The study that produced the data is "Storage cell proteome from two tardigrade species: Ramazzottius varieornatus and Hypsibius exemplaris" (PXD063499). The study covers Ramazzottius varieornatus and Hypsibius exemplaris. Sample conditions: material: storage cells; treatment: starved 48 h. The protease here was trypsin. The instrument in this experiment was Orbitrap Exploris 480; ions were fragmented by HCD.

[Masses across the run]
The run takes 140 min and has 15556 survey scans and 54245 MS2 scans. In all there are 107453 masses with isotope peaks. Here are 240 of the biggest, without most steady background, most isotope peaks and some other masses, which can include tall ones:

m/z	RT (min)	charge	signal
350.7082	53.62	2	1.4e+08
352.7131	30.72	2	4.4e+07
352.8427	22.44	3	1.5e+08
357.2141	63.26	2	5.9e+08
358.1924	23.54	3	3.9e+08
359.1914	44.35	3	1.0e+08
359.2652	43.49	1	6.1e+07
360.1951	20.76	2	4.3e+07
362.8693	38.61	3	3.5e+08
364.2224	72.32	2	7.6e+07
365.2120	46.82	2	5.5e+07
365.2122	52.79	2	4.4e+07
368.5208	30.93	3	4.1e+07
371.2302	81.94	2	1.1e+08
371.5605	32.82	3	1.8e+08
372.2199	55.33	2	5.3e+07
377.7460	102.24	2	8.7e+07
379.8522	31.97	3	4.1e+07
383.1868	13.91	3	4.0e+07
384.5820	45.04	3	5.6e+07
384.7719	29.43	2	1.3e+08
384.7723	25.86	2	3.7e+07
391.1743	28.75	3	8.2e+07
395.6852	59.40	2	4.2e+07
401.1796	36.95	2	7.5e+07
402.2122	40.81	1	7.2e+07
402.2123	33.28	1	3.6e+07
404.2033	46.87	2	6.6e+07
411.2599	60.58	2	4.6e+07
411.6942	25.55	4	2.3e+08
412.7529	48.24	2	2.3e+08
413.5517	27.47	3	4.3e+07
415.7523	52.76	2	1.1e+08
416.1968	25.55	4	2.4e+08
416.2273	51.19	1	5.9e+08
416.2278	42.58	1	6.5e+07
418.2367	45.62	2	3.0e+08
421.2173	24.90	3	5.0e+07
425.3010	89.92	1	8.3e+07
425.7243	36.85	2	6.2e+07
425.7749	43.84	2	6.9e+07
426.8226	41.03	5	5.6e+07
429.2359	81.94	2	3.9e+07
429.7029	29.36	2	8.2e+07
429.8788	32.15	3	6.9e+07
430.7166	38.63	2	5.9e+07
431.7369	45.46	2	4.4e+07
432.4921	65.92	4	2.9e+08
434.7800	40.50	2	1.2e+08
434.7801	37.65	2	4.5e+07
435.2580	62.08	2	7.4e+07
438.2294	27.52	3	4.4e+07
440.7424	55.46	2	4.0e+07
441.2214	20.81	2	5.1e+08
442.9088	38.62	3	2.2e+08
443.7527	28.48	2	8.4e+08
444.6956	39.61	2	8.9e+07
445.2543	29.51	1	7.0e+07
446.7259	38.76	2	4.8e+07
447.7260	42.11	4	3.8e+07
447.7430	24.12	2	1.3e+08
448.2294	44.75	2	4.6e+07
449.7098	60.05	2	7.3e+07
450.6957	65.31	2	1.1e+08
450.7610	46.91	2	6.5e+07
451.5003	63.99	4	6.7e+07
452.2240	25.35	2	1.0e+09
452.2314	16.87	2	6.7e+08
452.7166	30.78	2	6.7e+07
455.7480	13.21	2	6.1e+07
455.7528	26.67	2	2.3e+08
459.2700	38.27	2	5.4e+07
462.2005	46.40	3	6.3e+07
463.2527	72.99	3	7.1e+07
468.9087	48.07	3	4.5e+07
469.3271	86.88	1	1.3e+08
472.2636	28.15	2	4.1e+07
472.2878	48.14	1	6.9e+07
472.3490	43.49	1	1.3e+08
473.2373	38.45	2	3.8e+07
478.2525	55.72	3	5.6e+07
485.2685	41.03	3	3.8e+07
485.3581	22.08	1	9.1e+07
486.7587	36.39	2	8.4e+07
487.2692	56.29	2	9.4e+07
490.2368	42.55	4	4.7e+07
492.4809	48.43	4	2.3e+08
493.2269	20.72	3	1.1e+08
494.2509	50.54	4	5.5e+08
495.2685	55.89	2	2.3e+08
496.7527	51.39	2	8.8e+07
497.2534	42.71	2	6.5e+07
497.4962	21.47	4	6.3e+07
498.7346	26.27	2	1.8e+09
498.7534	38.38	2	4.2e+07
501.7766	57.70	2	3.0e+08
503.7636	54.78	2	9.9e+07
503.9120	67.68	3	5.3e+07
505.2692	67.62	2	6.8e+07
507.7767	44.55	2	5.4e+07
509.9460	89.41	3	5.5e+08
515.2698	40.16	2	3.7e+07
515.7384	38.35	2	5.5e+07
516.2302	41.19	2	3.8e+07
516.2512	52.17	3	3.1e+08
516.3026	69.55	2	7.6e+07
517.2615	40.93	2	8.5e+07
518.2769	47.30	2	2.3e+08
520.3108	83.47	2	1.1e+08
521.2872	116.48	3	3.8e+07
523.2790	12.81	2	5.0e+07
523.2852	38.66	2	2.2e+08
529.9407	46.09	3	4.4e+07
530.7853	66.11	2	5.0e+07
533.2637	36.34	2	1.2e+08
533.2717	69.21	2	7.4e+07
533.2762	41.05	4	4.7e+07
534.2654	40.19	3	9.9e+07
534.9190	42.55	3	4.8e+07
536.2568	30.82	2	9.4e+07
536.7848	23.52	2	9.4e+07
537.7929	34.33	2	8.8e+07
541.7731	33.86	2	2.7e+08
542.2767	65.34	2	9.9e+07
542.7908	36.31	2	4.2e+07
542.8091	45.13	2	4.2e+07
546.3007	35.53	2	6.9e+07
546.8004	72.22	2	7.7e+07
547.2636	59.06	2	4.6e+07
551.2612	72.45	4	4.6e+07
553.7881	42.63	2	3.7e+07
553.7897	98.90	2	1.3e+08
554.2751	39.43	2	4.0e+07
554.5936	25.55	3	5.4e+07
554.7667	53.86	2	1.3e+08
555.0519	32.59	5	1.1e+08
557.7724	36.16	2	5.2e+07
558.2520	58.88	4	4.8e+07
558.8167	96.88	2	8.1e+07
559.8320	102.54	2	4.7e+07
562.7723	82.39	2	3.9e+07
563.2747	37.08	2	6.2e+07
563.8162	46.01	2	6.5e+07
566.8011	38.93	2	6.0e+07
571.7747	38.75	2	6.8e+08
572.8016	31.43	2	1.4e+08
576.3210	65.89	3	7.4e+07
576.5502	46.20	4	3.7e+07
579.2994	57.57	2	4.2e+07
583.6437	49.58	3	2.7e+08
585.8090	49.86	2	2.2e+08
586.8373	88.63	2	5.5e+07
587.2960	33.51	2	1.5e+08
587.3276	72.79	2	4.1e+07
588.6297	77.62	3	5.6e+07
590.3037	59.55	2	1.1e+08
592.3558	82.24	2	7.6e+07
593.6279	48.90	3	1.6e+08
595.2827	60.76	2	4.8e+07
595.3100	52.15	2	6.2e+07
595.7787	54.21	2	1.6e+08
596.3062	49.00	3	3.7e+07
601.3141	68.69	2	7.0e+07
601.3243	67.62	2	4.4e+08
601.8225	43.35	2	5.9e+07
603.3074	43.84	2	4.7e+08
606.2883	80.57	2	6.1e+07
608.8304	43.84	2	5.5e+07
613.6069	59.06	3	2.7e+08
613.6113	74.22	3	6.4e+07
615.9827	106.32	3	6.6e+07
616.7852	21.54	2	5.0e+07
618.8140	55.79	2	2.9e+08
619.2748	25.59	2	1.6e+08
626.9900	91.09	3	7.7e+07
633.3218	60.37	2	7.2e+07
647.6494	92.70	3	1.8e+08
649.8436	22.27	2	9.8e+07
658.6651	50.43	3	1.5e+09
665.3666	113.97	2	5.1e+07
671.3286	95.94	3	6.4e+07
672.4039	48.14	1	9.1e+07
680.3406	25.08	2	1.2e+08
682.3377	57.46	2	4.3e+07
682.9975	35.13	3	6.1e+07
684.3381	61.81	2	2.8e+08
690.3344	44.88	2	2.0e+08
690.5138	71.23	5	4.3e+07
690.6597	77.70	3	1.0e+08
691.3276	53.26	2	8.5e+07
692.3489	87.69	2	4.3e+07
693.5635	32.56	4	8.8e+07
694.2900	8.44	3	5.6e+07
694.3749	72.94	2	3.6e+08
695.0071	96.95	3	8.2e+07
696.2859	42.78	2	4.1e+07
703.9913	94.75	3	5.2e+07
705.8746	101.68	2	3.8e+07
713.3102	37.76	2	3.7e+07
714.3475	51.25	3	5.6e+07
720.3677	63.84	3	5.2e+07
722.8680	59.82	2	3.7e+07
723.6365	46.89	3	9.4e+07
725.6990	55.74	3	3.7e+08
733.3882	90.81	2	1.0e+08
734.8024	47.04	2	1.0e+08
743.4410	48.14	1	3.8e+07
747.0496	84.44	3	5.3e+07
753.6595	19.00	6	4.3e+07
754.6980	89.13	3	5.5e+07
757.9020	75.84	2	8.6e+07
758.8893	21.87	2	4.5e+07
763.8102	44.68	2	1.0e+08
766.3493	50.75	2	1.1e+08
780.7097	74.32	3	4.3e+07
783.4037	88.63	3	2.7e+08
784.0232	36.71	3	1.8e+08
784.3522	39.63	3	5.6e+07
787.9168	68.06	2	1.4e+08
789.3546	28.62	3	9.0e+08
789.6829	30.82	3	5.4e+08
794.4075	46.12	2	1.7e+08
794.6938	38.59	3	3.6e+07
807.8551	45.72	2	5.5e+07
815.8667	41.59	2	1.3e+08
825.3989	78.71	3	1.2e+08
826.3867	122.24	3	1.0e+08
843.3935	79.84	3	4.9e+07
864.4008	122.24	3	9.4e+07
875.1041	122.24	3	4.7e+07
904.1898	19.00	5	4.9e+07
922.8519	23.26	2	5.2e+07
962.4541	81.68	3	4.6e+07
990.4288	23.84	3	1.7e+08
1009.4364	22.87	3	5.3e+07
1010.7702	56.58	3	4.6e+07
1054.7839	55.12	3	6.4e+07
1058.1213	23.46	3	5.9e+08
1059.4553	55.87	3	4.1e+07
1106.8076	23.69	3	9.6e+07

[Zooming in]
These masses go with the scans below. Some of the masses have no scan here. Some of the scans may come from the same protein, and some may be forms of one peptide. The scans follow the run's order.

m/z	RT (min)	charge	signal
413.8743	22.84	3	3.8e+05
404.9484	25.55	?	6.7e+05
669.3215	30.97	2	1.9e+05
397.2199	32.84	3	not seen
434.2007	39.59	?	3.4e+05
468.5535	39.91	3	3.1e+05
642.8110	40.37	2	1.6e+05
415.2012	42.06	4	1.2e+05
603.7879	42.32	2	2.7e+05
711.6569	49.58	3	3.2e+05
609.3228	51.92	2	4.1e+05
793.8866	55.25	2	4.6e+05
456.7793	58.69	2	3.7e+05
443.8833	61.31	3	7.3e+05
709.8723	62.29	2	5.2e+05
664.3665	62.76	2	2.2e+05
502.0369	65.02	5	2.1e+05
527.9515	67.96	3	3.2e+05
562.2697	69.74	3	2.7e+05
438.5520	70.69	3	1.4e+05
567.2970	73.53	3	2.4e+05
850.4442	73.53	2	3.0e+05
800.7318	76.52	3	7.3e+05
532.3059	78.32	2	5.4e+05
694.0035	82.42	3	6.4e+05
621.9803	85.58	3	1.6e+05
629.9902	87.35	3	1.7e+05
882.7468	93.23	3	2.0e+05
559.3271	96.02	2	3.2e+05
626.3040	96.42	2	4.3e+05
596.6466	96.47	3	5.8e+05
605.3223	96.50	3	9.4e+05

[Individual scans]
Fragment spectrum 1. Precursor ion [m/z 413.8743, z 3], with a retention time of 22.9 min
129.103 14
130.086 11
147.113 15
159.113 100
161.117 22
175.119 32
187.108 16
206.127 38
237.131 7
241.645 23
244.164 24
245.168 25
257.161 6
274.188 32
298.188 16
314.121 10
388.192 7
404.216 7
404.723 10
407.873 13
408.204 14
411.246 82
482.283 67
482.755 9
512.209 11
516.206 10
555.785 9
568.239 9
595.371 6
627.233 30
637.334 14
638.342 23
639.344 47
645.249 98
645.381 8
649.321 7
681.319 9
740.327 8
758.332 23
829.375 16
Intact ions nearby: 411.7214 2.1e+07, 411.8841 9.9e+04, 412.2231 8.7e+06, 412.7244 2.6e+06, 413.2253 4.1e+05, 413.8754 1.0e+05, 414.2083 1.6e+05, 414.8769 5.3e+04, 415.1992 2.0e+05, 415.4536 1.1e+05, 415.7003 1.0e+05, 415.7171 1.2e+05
Rank 1: EERDDIAHVR
Chance of being right: 0.99
Other contenders: n/a
From: Hemerythrin-like domain-containing protein (RvY_10463-1, A0A1D1VKL8)
Explained peaks: 645.249 b5, 411.246 y3, 482.283 y4, 206.127 y3^2+, 274.188 y2, 175.119 y1, 627.233 b5-H2O, 758.332 b6, 241.645 y4^2+, 829.375 b7, 298.188 y5^2+, 408.204 p-NH3^3+, 407.873 p-H2O^3+, 512.209 b4-H2O, 314.121 b5-H2O^2+, 516.206 internal-ERDD, 555.785 y9^2+, 482.755 y8-NH3^2+, 740.327 b6-H2O, 404.216 y7-H2O^2+, 257.161 y2-NH3, 595.371 y5

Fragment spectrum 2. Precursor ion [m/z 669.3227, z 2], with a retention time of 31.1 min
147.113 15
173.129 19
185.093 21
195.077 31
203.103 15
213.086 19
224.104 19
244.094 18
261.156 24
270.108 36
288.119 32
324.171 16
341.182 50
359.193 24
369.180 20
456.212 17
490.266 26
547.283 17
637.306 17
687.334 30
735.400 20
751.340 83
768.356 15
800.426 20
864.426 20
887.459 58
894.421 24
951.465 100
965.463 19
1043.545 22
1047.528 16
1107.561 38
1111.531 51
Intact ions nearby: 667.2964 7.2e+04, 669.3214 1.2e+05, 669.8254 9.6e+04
Rank 1: ETGVSINM(ox)TQNK
Chance of being right: 0.99
Other contenders: n/a
From: K Homology domain-containing protein (RvY_11033-1, A0A1D1VJ67)
Explained peaks: 951.465 y8, 751.340 y6, 887.459 y8-CH4SO, 1107.561 y10, 270.108 b3-H2O, 288.119 b3, 490.266 y4, 261.156 y2, 1043.545 y10-CH4SO, 369.180 b4-H2O, 800.426 y7-CH4SO, 864.426 y7, 213.086 b2-H2O, 456.212 b5-H2O, 637.306 y5, 147.113 y1, 203.103 a2

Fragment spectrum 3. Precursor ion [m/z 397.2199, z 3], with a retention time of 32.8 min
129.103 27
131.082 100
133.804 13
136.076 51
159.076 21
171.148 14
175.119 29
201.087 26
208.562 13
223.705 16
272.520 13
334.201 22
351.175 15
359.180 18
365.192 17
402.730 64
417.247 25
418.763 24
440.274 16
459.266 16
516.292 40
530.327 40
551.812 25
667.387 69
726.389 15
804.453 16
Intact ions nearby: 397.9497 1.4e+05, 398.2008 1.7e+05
Rank 1: SANLHHILER
Chance of being right: 0.99
Other contenders: n/a
From: K Homology domain-containing protein (RvY_11033-1, A0A1D1VJ67)
Explained peaks: 131.082 a2, 667.387 y5, 402.730 y6^2+, 530.327 y4, 516.292 y8^2+, 175.119 y1, 551.812 y9^2+, 417.247 y3, 334.201 y5^2+, 159.076 b2, 365.192 internal-NLH, 459.266 y7^2+, 804.453 y6

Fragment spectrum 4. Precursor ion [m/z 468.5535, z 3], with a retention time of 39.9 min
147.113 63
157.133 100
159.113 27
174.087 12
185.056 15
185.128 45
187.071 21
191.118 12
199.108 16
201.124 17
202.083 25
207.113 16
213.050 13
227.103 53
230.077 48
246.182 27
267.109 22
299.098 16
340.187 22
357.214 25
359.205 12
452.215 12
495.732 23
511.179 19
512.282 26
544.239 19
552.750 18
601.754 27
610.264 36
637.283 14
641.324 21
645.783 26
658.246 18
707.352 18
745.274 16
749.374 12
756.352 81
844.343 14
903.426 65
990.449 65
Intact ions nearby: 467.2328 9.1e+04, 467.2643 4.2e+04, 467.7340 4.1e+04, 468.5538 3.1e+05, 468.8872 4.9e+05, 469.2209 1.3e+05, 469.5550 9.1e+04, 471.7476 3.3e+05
Rank 1: LADNSFDEHEVK
Chance of being right: 0.99
Other contenders: n/a
From: Sulfhydryl oxidase (RvY_17563, A0A1D1W2K0)
Explained peaks: 157.133 a2, 756.352 y6, 903.426 y7, 990.449 y8, 147.113 y1, 230.077 internal-DN, 185.128 b2, 610.264 y10^2+, 246.182 y2, 601.754 y10-NH3^2+, 645.783 y11^2+, 512.282 y4, 357.214 y3-H2O, 202.083 internal-NS, 495.732 y8^2+, 267.109 internal-EH, 641.324 y5, 187.071 internal-AD, 511.179 internal-DEHE, 544.239 y9-NH3^2+, 552.750 y9^2+, 174.087 internal-NS-CO, 452.215 y7^2+

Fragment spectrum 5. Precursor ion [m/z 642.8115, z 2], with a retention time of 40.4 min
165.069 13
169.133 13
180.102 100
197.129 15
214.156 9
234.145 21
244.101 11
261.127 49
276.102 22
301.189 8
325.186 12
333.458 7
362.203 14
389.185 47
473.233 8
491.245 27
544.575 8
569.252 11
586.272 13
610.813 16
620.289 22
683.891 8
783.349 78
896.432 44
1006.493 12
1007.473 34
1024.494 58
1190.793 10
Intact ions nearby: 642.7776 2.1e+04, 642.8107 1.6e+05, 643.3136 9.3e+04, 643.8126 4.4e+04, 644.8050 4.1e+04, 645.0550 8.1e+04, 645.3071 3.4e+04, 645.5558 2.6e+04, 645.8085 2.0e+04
Rank 1: IM(ox)QIYEEQSK
Chance of being right: 0.99
Other contenders: n/a
From: K Homology domain-containing protein (RvY_11033-1, A0A1D1VJ67)
Explained peaks: 783.349 y6, 1024.494 y8, 261.127 b2, 389.185 b3, 896.432 y7, 1007.473 y8-NH3, 491.245 y4, 620.289 y5, 276.102 internal-M(ox)Q, 234.145 y2, 610.813 p-CH4SO^2+, 197.129 b2-CH4SO, 362.203 y3, 586.272 y9^2+, 1006.493 y8-H2O, 325.186 b3-CH4SO, 473.233 y4-H2O

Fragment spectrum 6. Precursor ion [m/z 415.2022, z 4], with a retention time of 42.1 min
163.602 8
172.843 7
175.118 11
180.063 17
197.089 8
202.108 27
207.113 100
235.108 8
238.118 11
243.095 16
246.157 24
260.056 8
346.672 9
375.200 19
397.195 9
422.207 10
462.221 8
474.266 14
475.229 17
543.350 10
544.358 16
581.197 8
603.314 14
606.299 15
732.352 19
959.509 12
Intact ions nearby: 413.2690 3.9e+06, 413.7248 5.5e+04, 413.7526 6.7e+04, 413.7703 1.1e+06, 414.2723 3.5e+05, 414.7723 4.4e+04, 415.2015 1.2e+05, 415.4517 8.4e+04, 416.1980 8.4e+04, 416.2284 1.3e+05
Rank 1: SFPDHDKVEEVEAR
Chance of being right: 0.98
Other contenders: n/a
From: Hemerythrin-like domain-containing protein (RvY_10463-1, A0A1D1VKL8)
Explained peaks: 207.113 a2, 246.157 y2, 732.352 y6, 375.200 y3, 475.229 y12^3+, 606.299 y10^2+, 474.266 y4, 603.314 y5, 959.509 y8, 175.118 y1, 235.108 b2

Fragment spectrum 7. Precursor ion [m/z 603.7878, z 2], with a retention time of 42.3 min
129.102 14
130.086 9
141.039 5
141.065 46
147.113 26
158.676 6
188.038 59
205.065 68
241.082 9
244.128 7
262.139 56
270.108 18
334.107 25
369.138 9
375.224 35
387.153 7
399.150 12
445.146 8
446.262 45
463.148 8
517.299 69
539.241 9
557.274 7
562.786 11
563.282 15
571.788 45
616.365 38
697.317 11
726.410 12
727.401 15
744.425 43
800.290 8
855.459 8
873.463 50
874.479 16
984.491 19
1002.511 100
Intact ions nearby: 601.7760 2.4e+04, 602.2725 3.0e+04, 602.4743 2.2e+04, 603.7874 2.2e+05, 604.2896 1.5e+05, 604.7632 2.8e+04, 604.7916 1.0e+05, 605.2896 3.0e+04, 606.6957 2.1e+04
Rank 1: GM(ox)EEQVAALDK
Chance of being right: 0.99
Other contenders: n/a
From: K Homology domain-containing protein (RvY_11033-1, A0A1D1VJ67)
Explained peaks: 1002.511 y9, 517.299 y5, 205.065 b2, 262.139 y2, 873.463 y8, 141.065 b2-CH4SO, 446.262 y4, 571.788 p-CH4SO^2+, 744.425 y7, 616.365 y6, 375.224 y3, 147.113 y1, 334.107 b3, 984.491 y9-H2O, 270.108 b3-CH4SO, 727.401 y7-NH3, 129.102 y1-H2O, 399.150 b4-CH4SO, 726.410 y7-H2O, 697.317 b7-CH4SO, 369.138 internal-EEQ-H2O, 130.086 y1-NH3, 463.148 b4, 855.459 y8-H2O, 244.128 y2-H2O, 387.153 internal-EEQ

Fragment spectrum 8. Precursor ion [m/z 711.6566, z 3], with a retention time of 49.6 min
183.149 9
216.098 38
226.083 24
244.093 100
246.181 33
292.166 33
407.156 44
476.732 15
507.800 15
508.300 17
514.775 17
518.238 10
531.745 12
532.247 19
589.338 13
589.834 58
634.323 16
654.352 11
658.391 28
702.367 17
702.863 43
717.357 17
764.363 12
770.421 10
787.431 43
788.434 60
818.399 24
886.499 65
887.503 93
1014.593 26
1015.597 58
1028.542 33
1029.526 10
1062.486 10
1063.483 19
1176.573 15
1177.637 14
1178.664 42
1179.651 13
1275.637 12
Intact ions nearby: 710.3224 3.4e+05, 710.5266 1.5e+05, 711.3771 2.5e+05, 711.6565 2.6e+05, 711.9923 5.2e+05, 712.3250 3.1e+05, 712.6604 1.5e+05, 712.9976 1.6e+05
Rank 1: ENEATSEQESPLTNGDGQVK
Chance of being right: 0.90
Other contenders: n/a
From: K Homology domain-containing protein (RvY_11033-1, A0A1D1VJ67)
Explained peaks: 244.093 b2, 216.098 a2, 246.181 y2, 1028.542 y10, 818.399 y8, 226.083 b2-H2O, 514.775 y10^2+, 717.357 y7

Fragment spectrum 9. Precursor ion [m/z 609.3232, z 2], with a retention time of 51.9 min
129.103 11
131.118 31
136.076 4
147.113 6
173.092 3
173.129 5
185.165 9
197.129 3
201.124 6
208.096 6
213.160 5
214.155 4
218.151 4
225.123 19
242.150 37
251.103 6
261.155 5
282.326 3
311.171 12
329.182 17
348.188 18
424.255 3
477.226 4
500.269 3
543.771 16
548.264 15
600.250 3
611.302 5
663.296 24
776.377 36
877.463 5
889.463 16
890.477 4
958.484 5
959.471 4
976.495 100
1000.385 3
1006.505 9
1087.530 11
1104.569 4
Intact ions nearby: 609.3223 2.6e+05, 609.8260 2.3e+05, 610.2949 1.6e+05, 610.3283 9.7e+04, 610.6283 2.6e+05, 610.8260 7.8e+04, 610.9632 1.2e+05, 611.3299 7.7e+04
Rank 1: IQSIIDAESNK
Chance of being right: 0.99
Other contenders: n/a
From: K Homology domain-containing protein (RvY_11033-1, A0A1D1VJ67)
Explained peaks: 976.495 y9, 242.150 b2, 776.377 y7, 663.296 y6, 225.123 b2-NH3, 348.188 y3, 329.182 b3, 889.463 y8, 543.771 y10-H2O^2+, 548.264 y5, 311.171 b3-H2O, 129.103 y1-H2O, 1087.530 y10-NH3, 147.113 y1, 201.124 internal-SI, 958.484 y9-H2O, 173.129 internal-SI-CO, 261.155 y2, 214.155 a2, 959.471 y9-NH3, 477.226 y4, 424.255 b4-H2O

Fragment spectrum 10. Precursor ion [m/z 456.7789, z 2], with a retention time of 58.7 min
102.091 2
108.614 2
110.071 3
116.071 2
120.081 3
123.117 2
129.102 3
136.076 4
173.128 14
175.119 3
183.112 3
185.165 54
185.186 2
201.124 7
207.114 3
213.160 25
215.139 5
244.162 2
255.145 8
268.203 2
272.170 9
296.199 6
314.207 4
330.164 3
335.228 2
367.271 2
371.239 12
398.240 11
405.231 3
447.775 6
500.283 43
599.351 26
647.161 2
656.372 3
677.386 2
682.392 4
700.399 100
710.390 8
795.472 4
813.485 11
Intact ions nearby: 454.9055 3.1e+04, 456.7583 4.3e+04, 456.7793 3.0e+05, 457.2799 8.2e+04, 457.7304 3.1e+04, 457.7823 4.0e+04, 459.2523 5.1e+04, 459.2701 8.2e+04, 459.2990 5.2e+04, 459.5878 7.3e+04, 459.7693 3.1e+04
Rank 1: VLTVEVPR
Chance of being right: 0.99
Other contenders: n/a
From: K Homology domain-containing protein (RvY_11033-1, A0A1D1VJ67)
Explained peaks: 700.399 y6, 185.165 a2, 500.283 y4, 599.351 y5, 213.160 b2, 173.128 internal-TV-CO, 371.239 y3, 398.240 y7-H2O^2+, 813.485 y7, 272.170 y2, 255.145 y2-NH3, 201.124 internal-TV, 296.199 b3-H2O, 447.775 p-H2O^2+, 215.139 internal-LT, 795.472 y7-H2O, 314.207 b3, 682.392 y6-H2O, 183.112 internal-TV-H2O, 330.164 internal-TVE, 175.119 y1

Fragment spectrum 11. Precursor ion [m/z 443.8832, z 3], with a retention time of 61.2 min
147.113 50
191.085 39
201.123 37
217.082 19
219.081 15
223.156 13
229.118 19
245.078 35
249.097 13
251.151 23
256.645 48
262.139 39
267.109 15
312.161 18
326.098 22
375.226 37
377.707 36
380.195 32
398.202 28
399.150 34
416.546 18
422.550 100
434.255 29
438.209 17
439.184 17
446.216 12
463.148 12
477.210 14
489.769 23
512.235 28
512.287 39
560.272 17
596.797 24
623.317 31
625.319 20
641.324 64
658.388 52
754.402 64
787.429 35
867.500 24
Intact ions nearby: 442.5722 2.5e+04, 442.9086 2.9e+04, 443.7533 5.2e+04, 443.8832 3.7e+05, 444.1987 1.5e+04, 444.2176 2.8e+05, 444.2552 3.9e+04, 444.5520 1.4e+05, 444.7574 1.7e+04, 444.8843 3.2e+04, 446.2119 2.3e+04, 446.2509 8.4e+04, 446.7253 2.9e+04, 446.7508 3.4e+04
Rank 1: M(ox)ADELLEHLDK
Chance of being right: 0.99
Other contenders: n/a
From: Hemerythrin-like domain-containing protein (RvY_10463-1, A0A1D1VKL8)
Explained peaks: 422.550 p-CH4SO^3+, 641.324 y5, 754.402 y6, 147.113 y1, 256.645 y4^2+, 191.085 a2, 262.139 y2, 512.287 y4, 375.226 y3, 201.123 internal-LD-CO, 377.707 y6^2+, 245.078 internal-DE, 399.150 b4-CH4SO, 380.195 internal-LEH, 623.317 y5-H2O, 434.255 y7^2+, 512.235 b5-CH4SO, 867.500 y7, 489.769 y8-H2O^2+, 251.151 internal-HL, 625.319 b6-CH4SO, 229.118 internal-LD, 217.082 internal-DE-CO, 312.161 y5-H2O^2+, 438.209 p-NH3^3+, 219.081 b2, 267.109 internal-EH, 249.097 internal-EH-H2O, 223.156 internal-HL-CO, 463.148 b4

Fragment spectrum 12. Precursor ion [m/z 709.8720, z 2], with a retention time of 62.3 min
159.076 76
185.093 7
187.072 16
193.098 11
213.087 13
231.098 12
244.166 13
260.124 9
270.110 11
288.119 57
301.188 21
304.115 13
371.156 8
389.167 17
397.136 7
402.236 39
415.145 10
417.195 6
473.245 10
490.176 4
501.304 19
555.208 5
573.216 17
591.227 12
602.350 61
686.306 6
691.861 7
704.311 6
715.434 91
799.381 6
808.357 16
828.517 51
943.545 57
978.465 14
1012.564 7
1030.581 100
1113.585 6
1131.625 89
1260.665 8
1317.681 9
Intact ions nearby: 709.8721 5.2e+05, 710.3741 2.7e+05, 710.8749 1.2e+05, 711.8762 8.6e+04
Rank 1: TGETSDIITVTGPK
Chance of being right: 0.99
Other contenders: n/a
From: K Homology domain-containing protein (RvY_11033-1, A0A1D1VJ67)
Explained peaks: 1030.581 y10, 715.434 y7, 1131.625 y11, 159.076 b2, 602.350 y6, 288.119 b3, 943.545 y9, 828.517 y8, 402.236 y4, 301.188 y3, 501.304 y5, 573.216 b6-H2O, 389.167 b4, 187.072 internal-GE, 213.087 internal-ET-H2O, 304.115 internal-TSD, 244.166 y2, 231.098 internal-ET, 591.227 b6, 270.110 b3-H2O, 260.124 a3, 1317.681 y13, 371.156 b4-H2O, 1260.665 y12, 1012.564 y10-H2O, 704.311 b7, 417.195 internal-TSDI, 799.381 b8-H2O, 686.306 b7-H2O

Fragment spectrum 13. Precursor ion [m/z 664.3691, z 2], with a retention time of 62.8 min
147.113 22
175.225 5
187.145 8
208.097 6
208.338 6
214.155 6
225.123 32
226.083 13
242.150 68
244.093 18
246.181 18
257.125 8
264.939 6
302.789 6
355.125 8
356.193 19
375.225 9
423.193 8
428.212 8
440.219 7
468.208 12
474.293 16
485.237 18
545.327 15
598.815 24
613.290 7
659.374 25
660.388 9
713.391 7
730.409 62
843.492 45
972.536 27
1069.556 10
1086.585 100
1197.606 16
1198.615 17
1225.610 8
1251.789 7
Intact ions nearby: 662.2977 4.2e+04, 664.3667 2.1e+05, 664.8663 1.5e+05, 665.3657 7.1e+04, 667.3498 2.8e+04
Rank 1: IQNELANAVEVK
Chance of being right: 0.90
Other contenders: n/a
From: K Homology domain-containing protein (RvY_11033-1, A0A1D1VJ67)
Explained peaks: 1086.585 y10, 242.150 b2, 730.409 y7, 843.492 y8, 225.123 b2-NH3, 972.536 y9, 659.374 y6, 598.815 y11-H2O^2+, 147.113 y1, 356.193 b3, 485.237 b4, 244.093 internal-NE, 246.181 y2, 1198.615 y11-NH3 isotope, 1197.606 y11-NH3, 474.293 y4, 545.327 y5, 226.083 internal-NE-H2O, 468.208 b4-NH3, 1069.556 y10-NH3, 375.225 y3, 428.212 internal-NELA, 257.125 internal-ANA, 713.391 y7-NH3, 214.155 a2

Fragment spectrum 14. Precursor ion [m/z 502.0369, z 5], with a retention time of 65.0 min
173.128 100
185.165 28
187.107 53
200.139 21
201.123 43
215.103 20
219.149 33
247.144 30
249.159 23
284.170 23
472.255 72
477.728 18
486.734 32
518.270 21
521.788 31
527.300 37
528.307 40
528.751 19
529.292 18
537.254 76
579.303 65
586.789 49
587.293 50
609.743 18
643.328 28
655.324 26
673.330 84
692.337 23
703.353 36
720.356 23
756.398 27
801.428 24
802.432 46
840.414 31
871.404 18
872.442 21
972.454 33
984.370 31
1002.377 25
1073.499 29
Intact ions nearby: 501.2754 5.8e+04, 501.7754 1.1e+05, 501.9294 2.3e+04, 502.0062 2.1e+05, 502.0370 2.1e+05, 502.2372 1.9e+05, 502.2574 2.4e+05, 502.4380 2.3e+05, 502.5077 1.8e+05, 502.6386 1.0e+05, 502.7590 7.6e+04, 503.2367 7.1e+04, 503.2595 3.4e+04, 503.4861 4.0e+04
Rank 1: M(ox)ADDHELSSFSLDVAAKPEYHK
Chance of being right: 0.90
Other contenders: n/a
From: K Homology domain-containing protein (RvY_11033-1, A0A1D1VJ67)
Explained peaks: 673.330 y5, 472.255 y8^2+, 579.303 y10^2+, 984.370 b9-H2O, 521.788 y9^2+, 655.324 y5-H2O, 1002.377 b9, 801.428 y6, 284.170 y2, 609.743 b11-H2O^2+

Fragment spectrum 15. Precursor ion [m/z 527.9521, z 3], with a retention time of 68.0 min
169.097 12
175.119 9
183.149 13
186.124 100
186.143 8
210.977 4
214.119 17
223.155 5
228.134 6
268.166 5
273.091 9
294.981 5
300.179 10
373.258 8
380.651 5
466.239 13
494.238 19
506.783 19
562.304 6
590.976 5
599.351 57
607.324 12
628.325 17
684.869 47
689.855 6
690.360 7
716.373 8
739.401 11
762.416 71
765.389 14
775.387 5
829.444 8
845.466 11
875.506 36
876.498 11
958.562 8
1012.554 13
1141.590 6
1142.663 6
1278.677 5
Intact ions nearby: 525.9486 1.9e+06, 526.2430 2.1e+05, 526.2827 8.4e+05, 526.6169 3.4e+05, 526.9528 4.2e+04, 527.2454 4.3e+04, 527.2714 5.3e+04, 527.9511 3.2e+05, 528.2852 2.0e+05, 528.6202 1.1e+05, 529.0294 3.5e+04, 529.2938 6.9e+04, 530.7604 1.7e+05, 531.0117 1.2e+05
Rank 1: NVLNEHIYPEVVR
Chance of being right: 0.99
Other contenders: n/a
From: Serine/threonine protein phosphatase 2A regulatory subunit (RvY_00981-1, A0A1D1UKS5)
Explained peaks: 186.124 a2, 762.416 y6, 599.351 y5, 684.869 y11^2+, 875.506 y7, 494.238 internal-LNEH, 506.783 y8^2+, 214.119 b2, 628.325 y10^2+, 1012.554 y8, 300.179 y5^2+, 175.119 y1, 373.258 y3, 1141.590 y9, 562.304 y9-H2O^2+, 228.134 internal-LN

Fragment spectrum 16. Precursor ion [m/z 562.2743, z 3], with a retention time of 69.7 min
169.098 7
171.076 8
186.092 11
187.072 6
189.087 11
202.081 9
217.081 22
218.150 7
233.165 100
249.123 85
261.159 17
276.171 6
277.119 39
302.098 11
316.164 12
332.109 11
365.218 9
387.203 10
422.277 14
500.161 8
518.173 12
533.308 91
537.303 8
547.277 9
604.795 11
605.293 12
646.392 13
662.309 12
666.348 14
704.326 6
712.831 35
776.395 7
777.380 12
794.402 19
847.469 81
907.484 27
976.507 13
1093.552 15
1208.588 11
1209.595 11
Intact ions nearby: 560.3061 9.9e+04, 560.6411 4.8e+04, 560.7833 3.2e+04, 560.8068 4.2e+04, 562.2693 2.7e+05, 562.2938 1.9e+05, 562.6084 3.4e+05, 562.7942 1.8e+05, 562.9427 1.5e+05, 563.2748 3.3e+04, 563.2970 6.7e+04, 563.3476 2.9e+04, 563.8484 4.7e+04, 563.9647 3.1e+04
Rank 1: FITDDGELQEDFKK
Chance of being right: 0.99
Other contenders: n/a
From: LanC-like protein 2 (RvY_03471-1, A0A1D1URJ5)
Explained peaks: 233.165 a2, 712.831 y12^2+, 907.484 y7, 794.402 y6, 261.159 b2, 1093.552 y9, 422.277 y3, 666.348 y5, 605.293 y10^2+ isotope, 777.380 y6-NH3, 662.309 y11^2+, 1209.595 y10 isotope, 1208.588 y10, 302.098 internal-DGE, 604.795 y10^2+, 332.109 internal-TDD, 547.277 y9^2+, 537.303 y4, 776.395 y6-H2O, 704.326 y12-NH3^2+

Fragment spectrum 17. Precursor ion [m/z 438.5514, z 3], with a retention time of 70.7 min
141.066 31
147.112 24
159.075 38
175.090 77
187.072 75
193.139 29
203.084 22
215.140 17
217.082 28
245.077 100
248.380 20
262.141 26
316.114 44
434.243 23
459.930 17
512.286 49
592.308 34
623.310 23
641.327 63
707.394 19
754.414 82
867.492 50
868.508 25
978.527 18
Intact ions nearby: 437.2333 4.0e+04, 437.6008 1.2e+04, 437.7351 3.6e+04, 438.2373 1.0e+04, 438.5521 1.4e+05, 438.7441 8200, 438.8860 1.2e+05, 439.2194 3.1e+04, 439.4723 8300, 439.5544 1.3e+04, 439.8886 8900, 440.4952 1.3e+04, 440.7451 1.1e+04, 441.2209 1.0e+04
Compared with scan 11, this peptide measures about 16.00 Da lighter. Recurring here: that scan's y1, y2, y4, y5, y6 and y7. Moved by the same mass: that scan's b2 to 203.084.
Rank 1: MADELLEHLDK
Chance of being right: 0.99
Other contenders: n/a
From: Hemerythrin-like domain-containing protein (RvY_10463-1, A0A1D1VKL8)
Explained peaks: 245.077 internal-DE, 754.414 y6, 175.090 a2, 187.072 internal-AD, 641.327 y5, 867.492 y7, 512.286 y4, 316.114 internal-ADE, 159.075 internal-AD-CO, 217.082 internal-DE-CO, 262.141 y2, 147.112 y1, 623.310 y5-H2O, 434.243 y7^2+, 203.084 b2, 978.527 y8-H2O

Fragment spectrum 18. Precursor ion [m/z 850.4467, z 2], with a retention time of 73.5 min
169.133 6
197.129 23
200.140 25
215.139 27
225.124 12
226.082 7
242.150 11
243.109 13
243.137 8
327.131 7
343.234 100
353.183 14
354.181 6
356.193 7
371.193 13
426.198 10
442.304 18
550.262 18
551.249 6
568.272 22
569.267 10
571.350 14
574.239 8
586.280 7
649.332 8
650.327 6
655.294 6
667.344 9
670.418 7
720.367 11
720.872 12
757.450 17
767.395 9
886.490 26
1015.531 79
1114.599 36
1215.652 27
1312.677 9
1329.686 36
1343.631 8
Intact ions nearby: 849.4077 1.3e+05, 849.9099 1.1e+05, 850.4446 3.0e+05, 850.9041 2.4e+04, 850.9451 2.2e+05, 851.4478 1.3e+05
Rank 1: ELQNTVEESVEVPVK
Chance of being right: 0.90
Other contenders: n/a
From: K Homology domain-containing protein (RvY_11033-1, A0A1D1VJ67)
Explained peaks: 343.234 y3, 1015.531 y9, 1114.599 y10, 1329.686 y12, 215.139 a2, 1215.652 y11, 886.490 y8, 197.129 internal-VP, 568.272 b5-H2O, 442.304 y4, 757.450 y7, 353.183 b3-H2O, 571.350 y5, 243.109 internal-QN, 371.193 b3, 720.872 y13-NH3^2+, 225.124 b2-H2O, 720.367 y13-H2O^2+, 242.150 internal-LQ, 569.267 b5-NH3, 1312.677 y12-NH3, 667.344 b6-H2O, 243.137 b2, 586.280 b5, 356.193 internal-LQN, 670.418 y6, 169.133 internal-VP-CO

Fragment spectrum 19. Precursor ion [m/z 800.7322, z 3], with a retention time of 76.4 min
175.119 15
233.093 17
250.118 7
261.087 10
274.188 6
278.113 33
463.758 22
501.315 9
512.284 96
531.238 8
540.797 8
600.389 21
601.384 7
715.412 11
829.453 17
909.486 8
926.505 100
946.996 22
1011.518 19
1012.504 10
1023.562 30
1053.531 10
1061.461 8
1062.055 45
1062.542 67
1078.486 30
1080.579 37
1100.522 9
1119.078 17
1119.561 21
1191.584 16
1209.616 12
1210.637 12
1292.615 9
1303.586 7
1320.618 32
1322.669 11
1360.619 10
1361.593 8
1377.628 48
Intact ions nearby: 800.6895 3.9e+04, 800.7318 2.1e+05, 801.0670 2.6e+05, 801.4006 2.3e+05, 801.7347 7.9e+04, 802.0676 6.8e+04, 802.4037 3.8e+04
Rank 1: YNTEGDRIEIEGPPNDVNLVR
Chance of being right: 0.99
Other contenders: n/a
From: K Homology domain-containing protein (RvY_11033-1, A0A1D1VJ67)
Explained peaks: 926.505 y8, 512.284 y9^2+, 1377.628 b12, 1062.055 y19^2+, 1080.579 y10, 278.113 b2, 1320.618 b11, 1023.562 y9, 1078.486 b9, 946.996 y17^2+, 463.758 y8^2+, 600.389 y5, 1011.518 y18^2+, 1119.078 y20^2+, 829.453 y7, 1191.584 b10, 175.119 y1, 1209.616 y11, 715.412 y6, 261.087 b2-NH3, 1360.619 b12-NH3, 1053.531 y19-NH3^2+, 501.315 y4, 1292.615 a11, 531.238 b9-NH3^2+, 540.797 y10^2+, 909.486 y8-NH3, 1061.461 b9-NH3, 250.118 a2, 1303.586 b11-NH3, 274.188 y2

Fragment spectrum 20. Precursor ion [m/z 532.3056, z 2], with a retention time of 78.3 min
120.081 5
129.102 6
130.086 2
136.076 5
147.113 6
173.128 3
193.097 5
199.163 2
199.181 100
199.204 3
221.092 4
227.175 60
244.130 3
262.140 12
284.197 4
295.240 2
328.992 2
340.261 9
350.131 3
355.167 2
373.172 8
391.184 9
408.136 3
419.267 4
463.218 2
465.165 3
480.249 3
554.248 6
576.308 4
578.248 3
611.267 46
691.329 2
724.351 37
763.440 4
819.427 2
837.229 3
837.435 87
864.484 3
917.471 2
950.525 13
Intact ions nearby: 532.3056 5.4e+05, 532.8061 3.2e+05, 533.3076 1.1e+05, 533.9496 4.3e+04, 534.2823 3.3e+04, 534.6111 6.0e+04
Rank 1: IILLGYEDK
Chance of being right: 0.99
Other contenders: n/a
From: K Homology domain-containing protein (RvY_11033-1, A0A1D1VJ67)
Explained peaks: 199.181 a2, 837.435 y7, 227.175 b2, 611.267 y5, 724.351 y6, 950.525 y8, 262.140 y2, 391.184 y3, 340.261 b3, 373.172 y3-H2O, 147.113 y1, 554.248 y4, 129.102 y1-H2O, 136.076 imm. Y, 193.097 internal-GY-CO, 221.092 internal-GY, 284.197 internal-LLG, 244.130 y2-H2O, 465.165 internal-GYED, 819.427 y7-H2O, 463.218 internal-LGYE, 130.086 y1-NH3

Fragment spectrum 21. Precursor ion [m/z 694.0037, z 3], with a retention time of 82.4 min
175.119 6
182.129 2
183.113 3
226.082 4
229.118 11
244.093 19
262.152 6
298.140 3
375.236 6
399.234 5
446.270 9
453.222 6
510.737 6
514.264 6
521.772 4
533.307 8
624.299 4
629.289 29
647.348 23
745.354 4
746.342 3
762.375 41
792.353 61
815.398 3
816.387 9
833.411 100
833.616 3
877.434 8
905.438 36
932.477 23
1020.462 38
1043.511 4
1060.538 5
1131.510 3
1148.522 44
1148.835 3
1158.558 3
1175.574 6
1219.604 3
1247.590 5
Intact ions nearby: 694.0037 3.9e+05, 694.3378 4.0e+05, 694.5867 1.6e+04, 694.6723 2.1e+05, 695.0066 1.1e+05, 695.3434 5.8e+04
Rank 1: RLEDDYLDQVADNSALSR
Chance of being right: 0.99
Other contenders: n/a
From: K Homology domain-containing protein (RvY_11033-1, A0A1D1VJ67)
Explained peaks: 833.411 y8, 792.353 b6, 1148.522 b9, 762.375 y7, 1020.462 b8, 905.438 b7, 629.289 b5, 932.477 y9, 647.348 y6, 244.093 internal-DQ, 229.118 internal-LD, 816.387 y8-NH3, 446.270 y4, 533.307 y5, 514.264 b4, 375.236 y3, 262.152 y2, 1175.574 y11, 510.737 b8^2+, 175.119 y1, 453.222 b7^2+, 1060.538 y10, 1247.590 b10, 399.234 b3, 745.354 y7-NH3, 1043.511 y10-NH3, 624.299 b10^2+, 521.772 y10-H2O^2+, 1219.604 a10, 815.398 y8-H2O

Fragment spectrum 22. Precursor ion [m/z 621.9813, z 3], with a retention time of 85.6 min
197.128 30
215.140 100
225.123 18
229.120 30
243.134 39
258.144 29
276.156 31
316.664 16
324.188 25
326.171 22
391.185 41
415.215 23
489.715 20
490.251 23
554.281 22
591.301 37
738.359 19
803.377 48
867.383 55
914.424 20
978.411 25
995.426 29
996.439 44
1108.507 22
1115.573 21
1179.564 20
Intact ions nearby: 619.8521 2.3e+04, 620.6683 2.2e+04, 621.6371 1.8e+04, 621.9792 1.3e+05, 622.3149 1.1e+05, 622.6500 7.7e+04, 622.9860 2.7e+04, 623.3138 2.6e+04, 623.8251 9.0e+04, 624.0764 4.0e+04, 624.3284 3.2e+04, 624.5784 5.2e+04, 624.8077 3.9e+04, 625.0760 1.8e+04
Rank 1: ELVETLALQEM(ox)TVDEK
Chance of being right: 0.99
Other contenders: n/a
From: K Homology domain-containing protein (RvY_11033-1, A0A1D1VJ67)
Explained peaks: 215.140 a2, 867.383 y7, 803.377 y7-CH4SO, 391.185 y3, 243.134 b2, 591.301 y5, 276.156 y2, 229.120 internal-VE, 995.426 y8, 258.144 y2-H2O, 324.188 b3-H2O, 978.411 y8-NH3, 490.251 y4, 554.281 b5-H2O, 1108.507 y9, 1179.564 y10, 489.715 y8-NH3^2+, 225.123 b2-H2O

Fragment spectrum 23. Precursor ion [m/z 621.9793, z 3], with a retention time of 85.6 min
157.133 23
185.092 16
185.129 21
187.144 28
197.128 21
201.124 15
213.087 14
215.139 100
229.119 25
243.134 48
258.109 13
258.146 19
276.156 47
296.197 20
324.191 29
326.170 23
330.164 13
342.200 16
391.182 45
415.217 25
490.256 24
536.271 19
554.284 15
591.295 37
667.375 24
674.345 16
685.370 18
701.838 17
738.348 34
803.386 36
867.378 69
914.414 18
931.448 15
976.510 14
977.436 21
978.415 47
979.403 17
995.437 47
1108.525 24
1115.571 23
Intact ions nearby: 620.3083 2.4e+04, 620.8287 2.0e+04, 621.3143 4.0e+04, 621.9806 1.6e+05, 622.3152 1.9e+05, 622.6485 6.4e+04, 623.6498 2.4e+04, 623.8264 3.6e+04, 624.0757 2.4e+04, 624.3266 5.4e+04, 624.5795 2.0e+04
Same precursor as scan 22 and at about the same time. Recurring here: that scan's b2, y2, y3, y4, y5, y7, y8 and y9.
Rank 1: ELVETLALQEM(ox)TVDEK
Chance of being right: 0.99
Other contenders: n/a
From: K Homology domain-containing protein (RvY_11033-1, A0A1D1VJ67)
Explained peaks: 215.139 a2, 867.378 y7, 243.134 b2, 276.156 y2, 995.437 y8, 978.415 y8-NH3, 391.182 y3, 591.295 y5, 738.348 y6, 324.191 b3-H2O, 229.119 internal-VE, 415.217 internal-ETLA, 1108.525 y9, 490.256 y4, 667.375 b6-H2O, 157.133 internal-LA-CO, 977.436 y8-H2O, 185.129 internal-LA, 258.146 y2-H2O, 685.370 b6, 342.200 b3, 554.284 b5-H2O, 201.124 internal-TV, 258.109 internal-QE, 330.164 internal-VET

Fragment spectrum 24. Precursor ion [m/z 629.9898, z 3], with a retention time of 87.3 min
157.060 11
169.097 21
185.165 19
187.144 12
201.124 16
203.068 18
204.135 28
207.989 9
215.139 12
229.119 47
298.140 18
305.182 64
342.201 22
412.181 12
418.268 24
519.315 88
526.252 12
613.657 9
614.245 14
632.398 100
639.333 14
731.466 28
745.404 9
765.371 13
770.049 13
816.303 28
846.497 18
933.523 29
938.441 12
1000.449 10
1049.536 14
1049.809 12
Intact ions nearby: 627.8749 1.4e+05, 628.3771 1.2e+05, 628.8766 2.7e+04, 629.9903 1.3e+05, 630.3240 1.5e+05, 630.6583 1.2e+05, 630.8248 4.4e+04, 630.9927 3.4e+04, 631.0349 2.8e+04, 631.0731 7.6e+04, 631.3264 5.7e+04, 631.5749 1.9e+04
Rank 1: IDLPAENSDSDVITITGK
Chance of being right: 0.99
Other contenders: n/a
From: K Homology domain-containing protein (RvY_11033-1, A0A1D1VJ67)
Explained peaks: 632.398 y6, 519.315 y5, 305.182 y3, 229.119 b2, 933.523 y9, 204.135 y2, 731.466 y7, 418.268 y4, 342.201 b3, 169.097 internal-PA, 203.068 internal-SD, 298.140 internal-PAE, 846.497 y8, 201.124 a2, 639.333 b6, 614.245 internal-PAENSD, 765.371 y15-NH3^2+, 187.144 internal-IT-CO, 412.181 internal-PAEN, 215.139 internal-IT

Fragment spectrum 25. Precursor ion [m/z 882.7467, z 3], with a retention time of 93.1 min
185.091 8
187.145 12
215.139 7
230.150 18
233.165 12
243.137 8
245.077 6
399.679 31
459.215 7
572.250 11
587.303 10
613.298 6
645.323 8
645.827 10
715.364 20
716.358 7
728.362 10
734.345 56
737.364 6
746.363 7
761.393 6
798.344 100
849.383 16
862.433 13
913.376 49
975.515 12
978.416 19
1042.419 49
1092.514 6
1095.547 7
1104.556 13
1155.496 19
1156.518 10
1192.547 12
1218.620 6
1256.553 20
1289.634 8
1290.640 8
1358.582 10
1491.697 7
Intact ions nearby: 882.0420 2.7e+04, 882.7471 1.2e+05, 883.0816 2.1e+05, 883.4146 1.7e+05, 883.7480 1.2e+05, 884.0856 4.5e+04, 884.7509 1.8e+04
Rank 1: TKEDLQFLENATTLEDPEYM(ox)SR
Chance of being right: 0.99
Other contenders: n/a
From: Hemerythrin-like domain-containing protein (RvY_10463-1, A0A1D1VKL8)
Explained peaks: 798.344 y6, 734.345 y6-CH4SO, 1042.419 y8, 913.376 y7, 399.679 y6^2+, 715.364 b6, 1256.553 y10, 1155.496 y9, 978.416 y8-CH4SO, 230.150 b2, 1104.556 b9, 862.433 b7, 187.145 internal-TL-CO, 975.515 b8, 1192.547 y10-CH4SO, 572.250 y4, 645.827 b11^2+ isotope, 587.303 b5, 645.323 b11^2+, 1290.640 b11 isotope, 1289.634 b11, 746.363 b13^2+, 215.139 internal-TL, 737.364 b13-H2O^2+, 1218.620 b10, 245.077 internal-ED

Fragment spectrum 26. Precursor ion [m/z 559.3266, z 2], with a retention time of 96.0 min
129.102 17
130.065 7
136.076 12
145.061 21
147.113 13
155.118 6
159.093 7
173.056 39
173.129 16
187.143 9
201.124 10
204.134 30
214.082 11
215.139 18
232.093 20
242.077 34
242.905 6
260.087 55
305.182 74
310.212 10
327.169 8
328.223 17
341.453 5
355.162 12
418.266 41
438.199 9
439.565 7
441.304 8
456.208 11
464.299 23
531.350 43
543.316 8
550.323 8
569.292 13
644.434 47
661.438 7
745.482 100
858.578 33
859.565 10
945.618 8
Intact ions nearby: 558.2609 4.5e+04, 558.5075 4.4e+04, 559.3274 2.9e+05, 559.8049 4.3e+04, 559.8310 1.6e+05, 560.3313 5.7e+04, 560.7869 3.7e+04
Rank 1: DGSLTLLITGK
Chance of being right: 0.99
Other contenders: n/a
From: K Homology domain-containing protein (RvY_11033-1, A0A1D1VJ67)
Explained peaks: 745.482 y7, 305.182 y3, 260.087 b3, 644.434 y6, 531.350 y5, 418.266 y4, 173.056 b2, 242.077 b3-H2O, 204.134 y2, 464.299 y9-H2O^2+, 145.061 a2, 232.093 a3, 215.139 internal-LT, 328.223 internal-LTL, 129.102 y1-H2O, 173.129 internal-SL-CO, 147.113 y1, 569.292 b6-H2O, 355.162 b4-H2O, 456.208 b5-H2O, 201.124 internal-SL, 310.212 internal-LTL-H2O, 187.143 internal-LT-CO, 441.304 internal-LTLL, 550.323 p-H2O^2+

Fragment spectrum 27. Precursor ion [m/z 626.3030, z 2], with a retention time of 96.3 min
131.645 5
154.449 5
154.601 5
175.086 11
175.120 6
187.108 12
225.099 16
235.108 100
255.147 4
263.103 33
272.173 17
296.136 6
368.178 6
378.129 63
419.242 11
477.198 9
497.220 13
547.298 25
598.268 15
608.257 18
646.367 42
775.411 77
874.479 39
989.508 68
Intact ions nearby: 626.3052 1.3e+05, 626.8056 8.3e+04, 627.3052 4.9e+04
Rank 1: DFDVEVQFPR
Chance of being right: 0.99
Other contenders: n/a
From: K Homology domain-containing protein (RvY_11033-1, A0A1D1VJ67)
Explained peaks: 235.108 a2, 775.411 y6, 989.508 y8, 378.129 b3, 646.367 y5, 874.479 y7, 263.103 b2, 547.298 y4, 272.173 y2, 419.242 y3, 477.198 b4, 175.120 y1, 255.147 y2-NH3

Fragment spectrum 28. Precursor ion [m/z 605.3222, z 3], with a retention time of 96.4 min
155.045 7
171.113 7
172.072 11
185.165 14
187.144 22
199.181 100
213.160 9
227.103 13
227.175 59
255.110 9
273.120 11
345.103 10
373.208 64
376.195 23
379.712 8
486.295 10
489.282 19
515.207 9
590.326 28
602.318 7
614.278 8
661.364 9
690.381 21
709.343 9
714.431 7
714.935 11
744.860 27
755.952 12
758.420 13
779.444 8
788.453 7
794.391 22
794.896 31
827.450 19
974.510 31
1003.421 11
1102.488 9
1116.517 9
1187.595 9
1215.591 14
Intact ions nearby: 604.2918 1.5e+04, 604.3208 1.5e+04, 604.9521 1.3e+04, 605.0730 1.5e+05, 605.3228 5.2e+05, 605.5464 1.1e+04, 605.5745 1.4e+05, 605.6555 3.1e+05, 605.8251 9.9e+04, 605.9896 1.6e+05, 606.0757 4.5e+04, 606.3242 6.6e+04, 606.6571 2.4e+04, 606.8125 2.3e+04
Rank 1: ILVADDNVFHGFLPEK
Chance of being right: 0.99
Other contenders: n/a
From: Electron transfer flavoprotein subunit alpha (RvY_17495-1, A0A1D1W845)
Explained peaks: 199.181 a2, 373.208 y3, 227.175 b2, 794.896 y14^2+ isotope, 974.510 y8, 744.860 y13^2+, 794.391 y14^2+, 690.381 y6, 827.450 y7, 185.165 internal-LV-CO, 227.103 internal-PE, 345.103 internal-DDN, 486.295 y4, 213.160 internal-LV, 709.343 y12^2+, 171.113 internal-VA

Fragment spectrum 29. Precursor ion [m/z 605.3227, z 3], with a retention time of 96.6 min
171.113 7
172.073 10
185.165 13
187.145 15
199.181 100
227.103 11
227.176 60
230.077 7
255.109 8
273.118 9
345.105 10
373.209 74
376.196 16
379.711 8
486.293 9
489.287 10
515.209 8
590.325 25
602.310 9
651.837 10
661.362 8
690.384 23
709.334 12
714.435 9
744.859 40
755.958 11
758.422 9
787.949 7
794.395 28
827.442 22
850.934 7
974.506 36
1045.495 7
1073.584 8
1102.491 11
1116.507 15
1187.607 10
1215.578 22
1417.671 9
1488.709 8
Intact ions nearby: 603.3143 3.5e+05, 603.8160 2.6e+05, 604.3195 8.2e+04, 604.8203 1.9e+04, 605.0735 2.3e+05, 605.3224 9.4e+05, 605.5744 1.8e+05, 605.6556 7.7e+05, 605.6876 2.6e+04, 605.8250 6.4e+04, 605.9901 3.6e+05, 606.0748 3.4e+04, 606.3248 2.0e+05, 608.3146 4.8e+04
The same precursor as scan 28 and at about the same time. The peaks in common include scan 28's y3, y4, y6, y7, y8, y12^2+, y13^2+ and y14^2+.
Rank 1: ILVADDNVFHGFLPEK
Chance of being right: 0.99
Other contenders: n/a
From: Electron transfer flavoprotein subunit alpha (RvY_17495-1, A0A1D1W845)
Explained peaks: 199.181 a2, 373.209 y3, 227.176 b2, 744.859 y13^2+, 974.506 y8, 794.395 y14^2+, 690.384 y6, 827.442 y7, 709.334 y12^2+, 227.103 internal-PE, 345.105 internal-DDN, 1187.607 y10, 651.837 y11^2+, 486.293 y4, 1417.671 y12, 1073.584 y9, 1488.709 y13, 850.934 y15^2+, 171.113 internal-VA, 230.077 internal-DN

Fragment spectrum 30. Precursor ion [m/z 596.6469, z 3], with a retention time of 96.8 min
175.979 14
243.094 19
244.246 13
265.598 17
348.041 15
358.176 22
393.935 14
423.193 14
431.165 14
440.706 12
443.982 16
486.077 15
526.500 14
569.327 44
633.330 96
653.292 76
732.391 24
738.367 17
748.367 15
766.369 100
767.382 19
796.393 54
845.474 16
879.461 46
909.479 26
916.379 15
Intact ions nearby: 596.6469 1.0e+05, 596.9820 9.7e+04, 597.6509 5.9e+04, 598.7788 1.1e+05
Rank 1: HSVAEELILYPLM(ox)EK
Chance of being right: 0.90
Other contenders: n/a
From: Hemerythrin-like domain-containing protein (RvY_10463-1, A0A1D1VKL8)
Explained peaks: 766.369 b7, 633.330 y5, 653.292 b6, 796.393 y6, 879.461 b8, 909.479 y7, 732.391 y6-CH4SO, 748.367 b7-H2O, 423.193 y3

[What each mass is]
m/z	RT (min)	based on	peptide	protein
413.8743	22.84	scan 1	EERDDIAHVR	Hemerythrin-like domain-containing protein (A0A1D1VKL8)
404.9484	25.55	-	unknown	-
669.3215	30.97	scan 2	ETGVSINM(ox)TQNK	K Homology domain-containing protein (A0A1D1VJ67)
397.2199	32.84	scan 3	SANLHHILER	K Homology domain-containing protein (A0A1D1VJ67)
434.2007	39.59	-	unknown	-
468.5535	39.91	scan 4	LADNSFDEHEVK	Sulfhydryl oxidase (A0A1D1W2K0)
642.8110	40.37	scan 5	IM(ox)QIYEEQSK	K Homology domain-containing protein (A0A1D1VJ67)
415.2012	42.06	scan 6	SFPDHDKVEEVEAR	Hemerythrin-like domain-containing protein (A0A1D1VKL8)
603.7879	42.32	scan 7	GM(ox)EEQVAALDK	K Homology domain-containing protein (A0A1D1VJ67)
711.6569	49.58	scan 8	ENEATSEQESPLTNGDGQVK	K Homology domain-containing protein (A0A1D1VJ67)
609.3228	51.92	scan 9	IQSIIDAESNK	K Homology domain-containing protein (A0A1D1VJ67)
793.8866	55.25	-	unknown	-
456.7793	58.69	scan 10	VLTVEVPR	K Homology domain-containing protein (A0A1D1VJ67)
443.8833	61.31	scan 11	M(ox)ADELLEHLDK	Hemerythrin-like domain-containing protein (A0A1D1VKL8)
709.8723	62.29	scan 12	TGETSDIITVTGPK	K Homology domain-containing protein (A0A1D1VJ67)
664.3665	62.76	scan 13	IQNELANAVEVK	K Homology domain-containing protein (A0A1D1VJ67)
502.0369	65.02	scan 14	M(ox)ADDHELSSFSLDVAAKPEYHK	K Homology domain-containing protein (A0A1D1VJ67)
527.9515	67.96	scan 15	NVLNEHIYPEVVR	Serine/threonine protein phosphatase 2A regulatory subunit (A0A1D1UKS5)
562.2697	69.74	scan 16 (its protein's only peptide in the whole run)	FITDDGELQEDFKK	LanC-like protein 2 (A0A1D1URJ5) (rests on one peptide)
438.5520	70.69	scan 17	MADELLEHLDK	Hemerythrin-like domain-containing protein (A0A1D1VKL8)
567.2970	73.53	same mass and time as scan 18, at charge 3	ELQNTVEESVEVPVK	K Homology domain-containing protein (A0A1D1VJ67)
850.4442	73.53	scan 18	ELQNTVEESVEVPVK	K Homology domain-containing protein (A0A1D1VJ67)
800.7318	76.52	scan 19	YNTEGDRIEIEGPPNDVNLVR	K Homology domain-containing protein (A0A1D1VJ67)
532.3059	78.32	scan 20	IILLGYEDK	K Homology domain-containing protein (A0A1D1VJ67)
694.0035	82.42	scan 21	RLEDDYLDQVADNSALSR	K Homology domain-containing protein (A0A1D1VJ67)
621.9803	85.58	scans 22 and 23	ELVETLALQEM(ox)TVDEK	K Homology domain-containing protein (A0A1D1VJ67)
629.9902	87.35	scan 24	IDLPAENSDSDVITITGK	K Homology domain-containing protein (A0A1D1VJ67)
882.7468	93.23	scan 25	TKEDLQFLENATTLEDPEYM(ox)SR	Hemerythrin-like domain-containing protein (A0A1D1VKL8)
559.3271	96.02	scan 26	DGSLTLLITGK	K Homology domain-containing protein (A0A1D1VJ67)
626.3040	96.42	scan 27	DFDVEVQFPR	K Homology domain-containing protein (A0A1D1VJ67)
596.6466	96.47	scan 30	HSVAEELILYPLM(ox)EK	Hemerythrin-like domain-containing protein (A0A1D1VKL8)
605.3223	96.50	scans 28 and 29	ILVADDNVFHGFLPEK	Electron transfer flavoprotein subunit alpha (A0A1D1W845)

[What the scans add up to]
- Scans 1, 6, 11, 17, 25 and 30: 5 peptides of Hemerythrin-like domain-containing protein (RvY_10463-1, A0A1D1VKL8). These scans cover residues 87-101, 121-142, 146-166 and 222-235 of its 240 residues.
- Scans 2, 3, 5, 7, 8, 9, 10, 12, 13, 14, 18, 19, 20, 21, 22, 23, 24, 26 and 27: 18 peptides of K Homology domain-containing protein (RvY_11033-1, A0A1D1VJ67). These scans cover residues 105-127, 207-216, 292-299, 310-319, 396-416, 425-440, 609-626, 640-651, 687-700, 713-734, 786-800, 921-940, 1026-1036, 1074-1083, 1094-1102, 1110-1120 and 1186-1203 of its 1283 residues.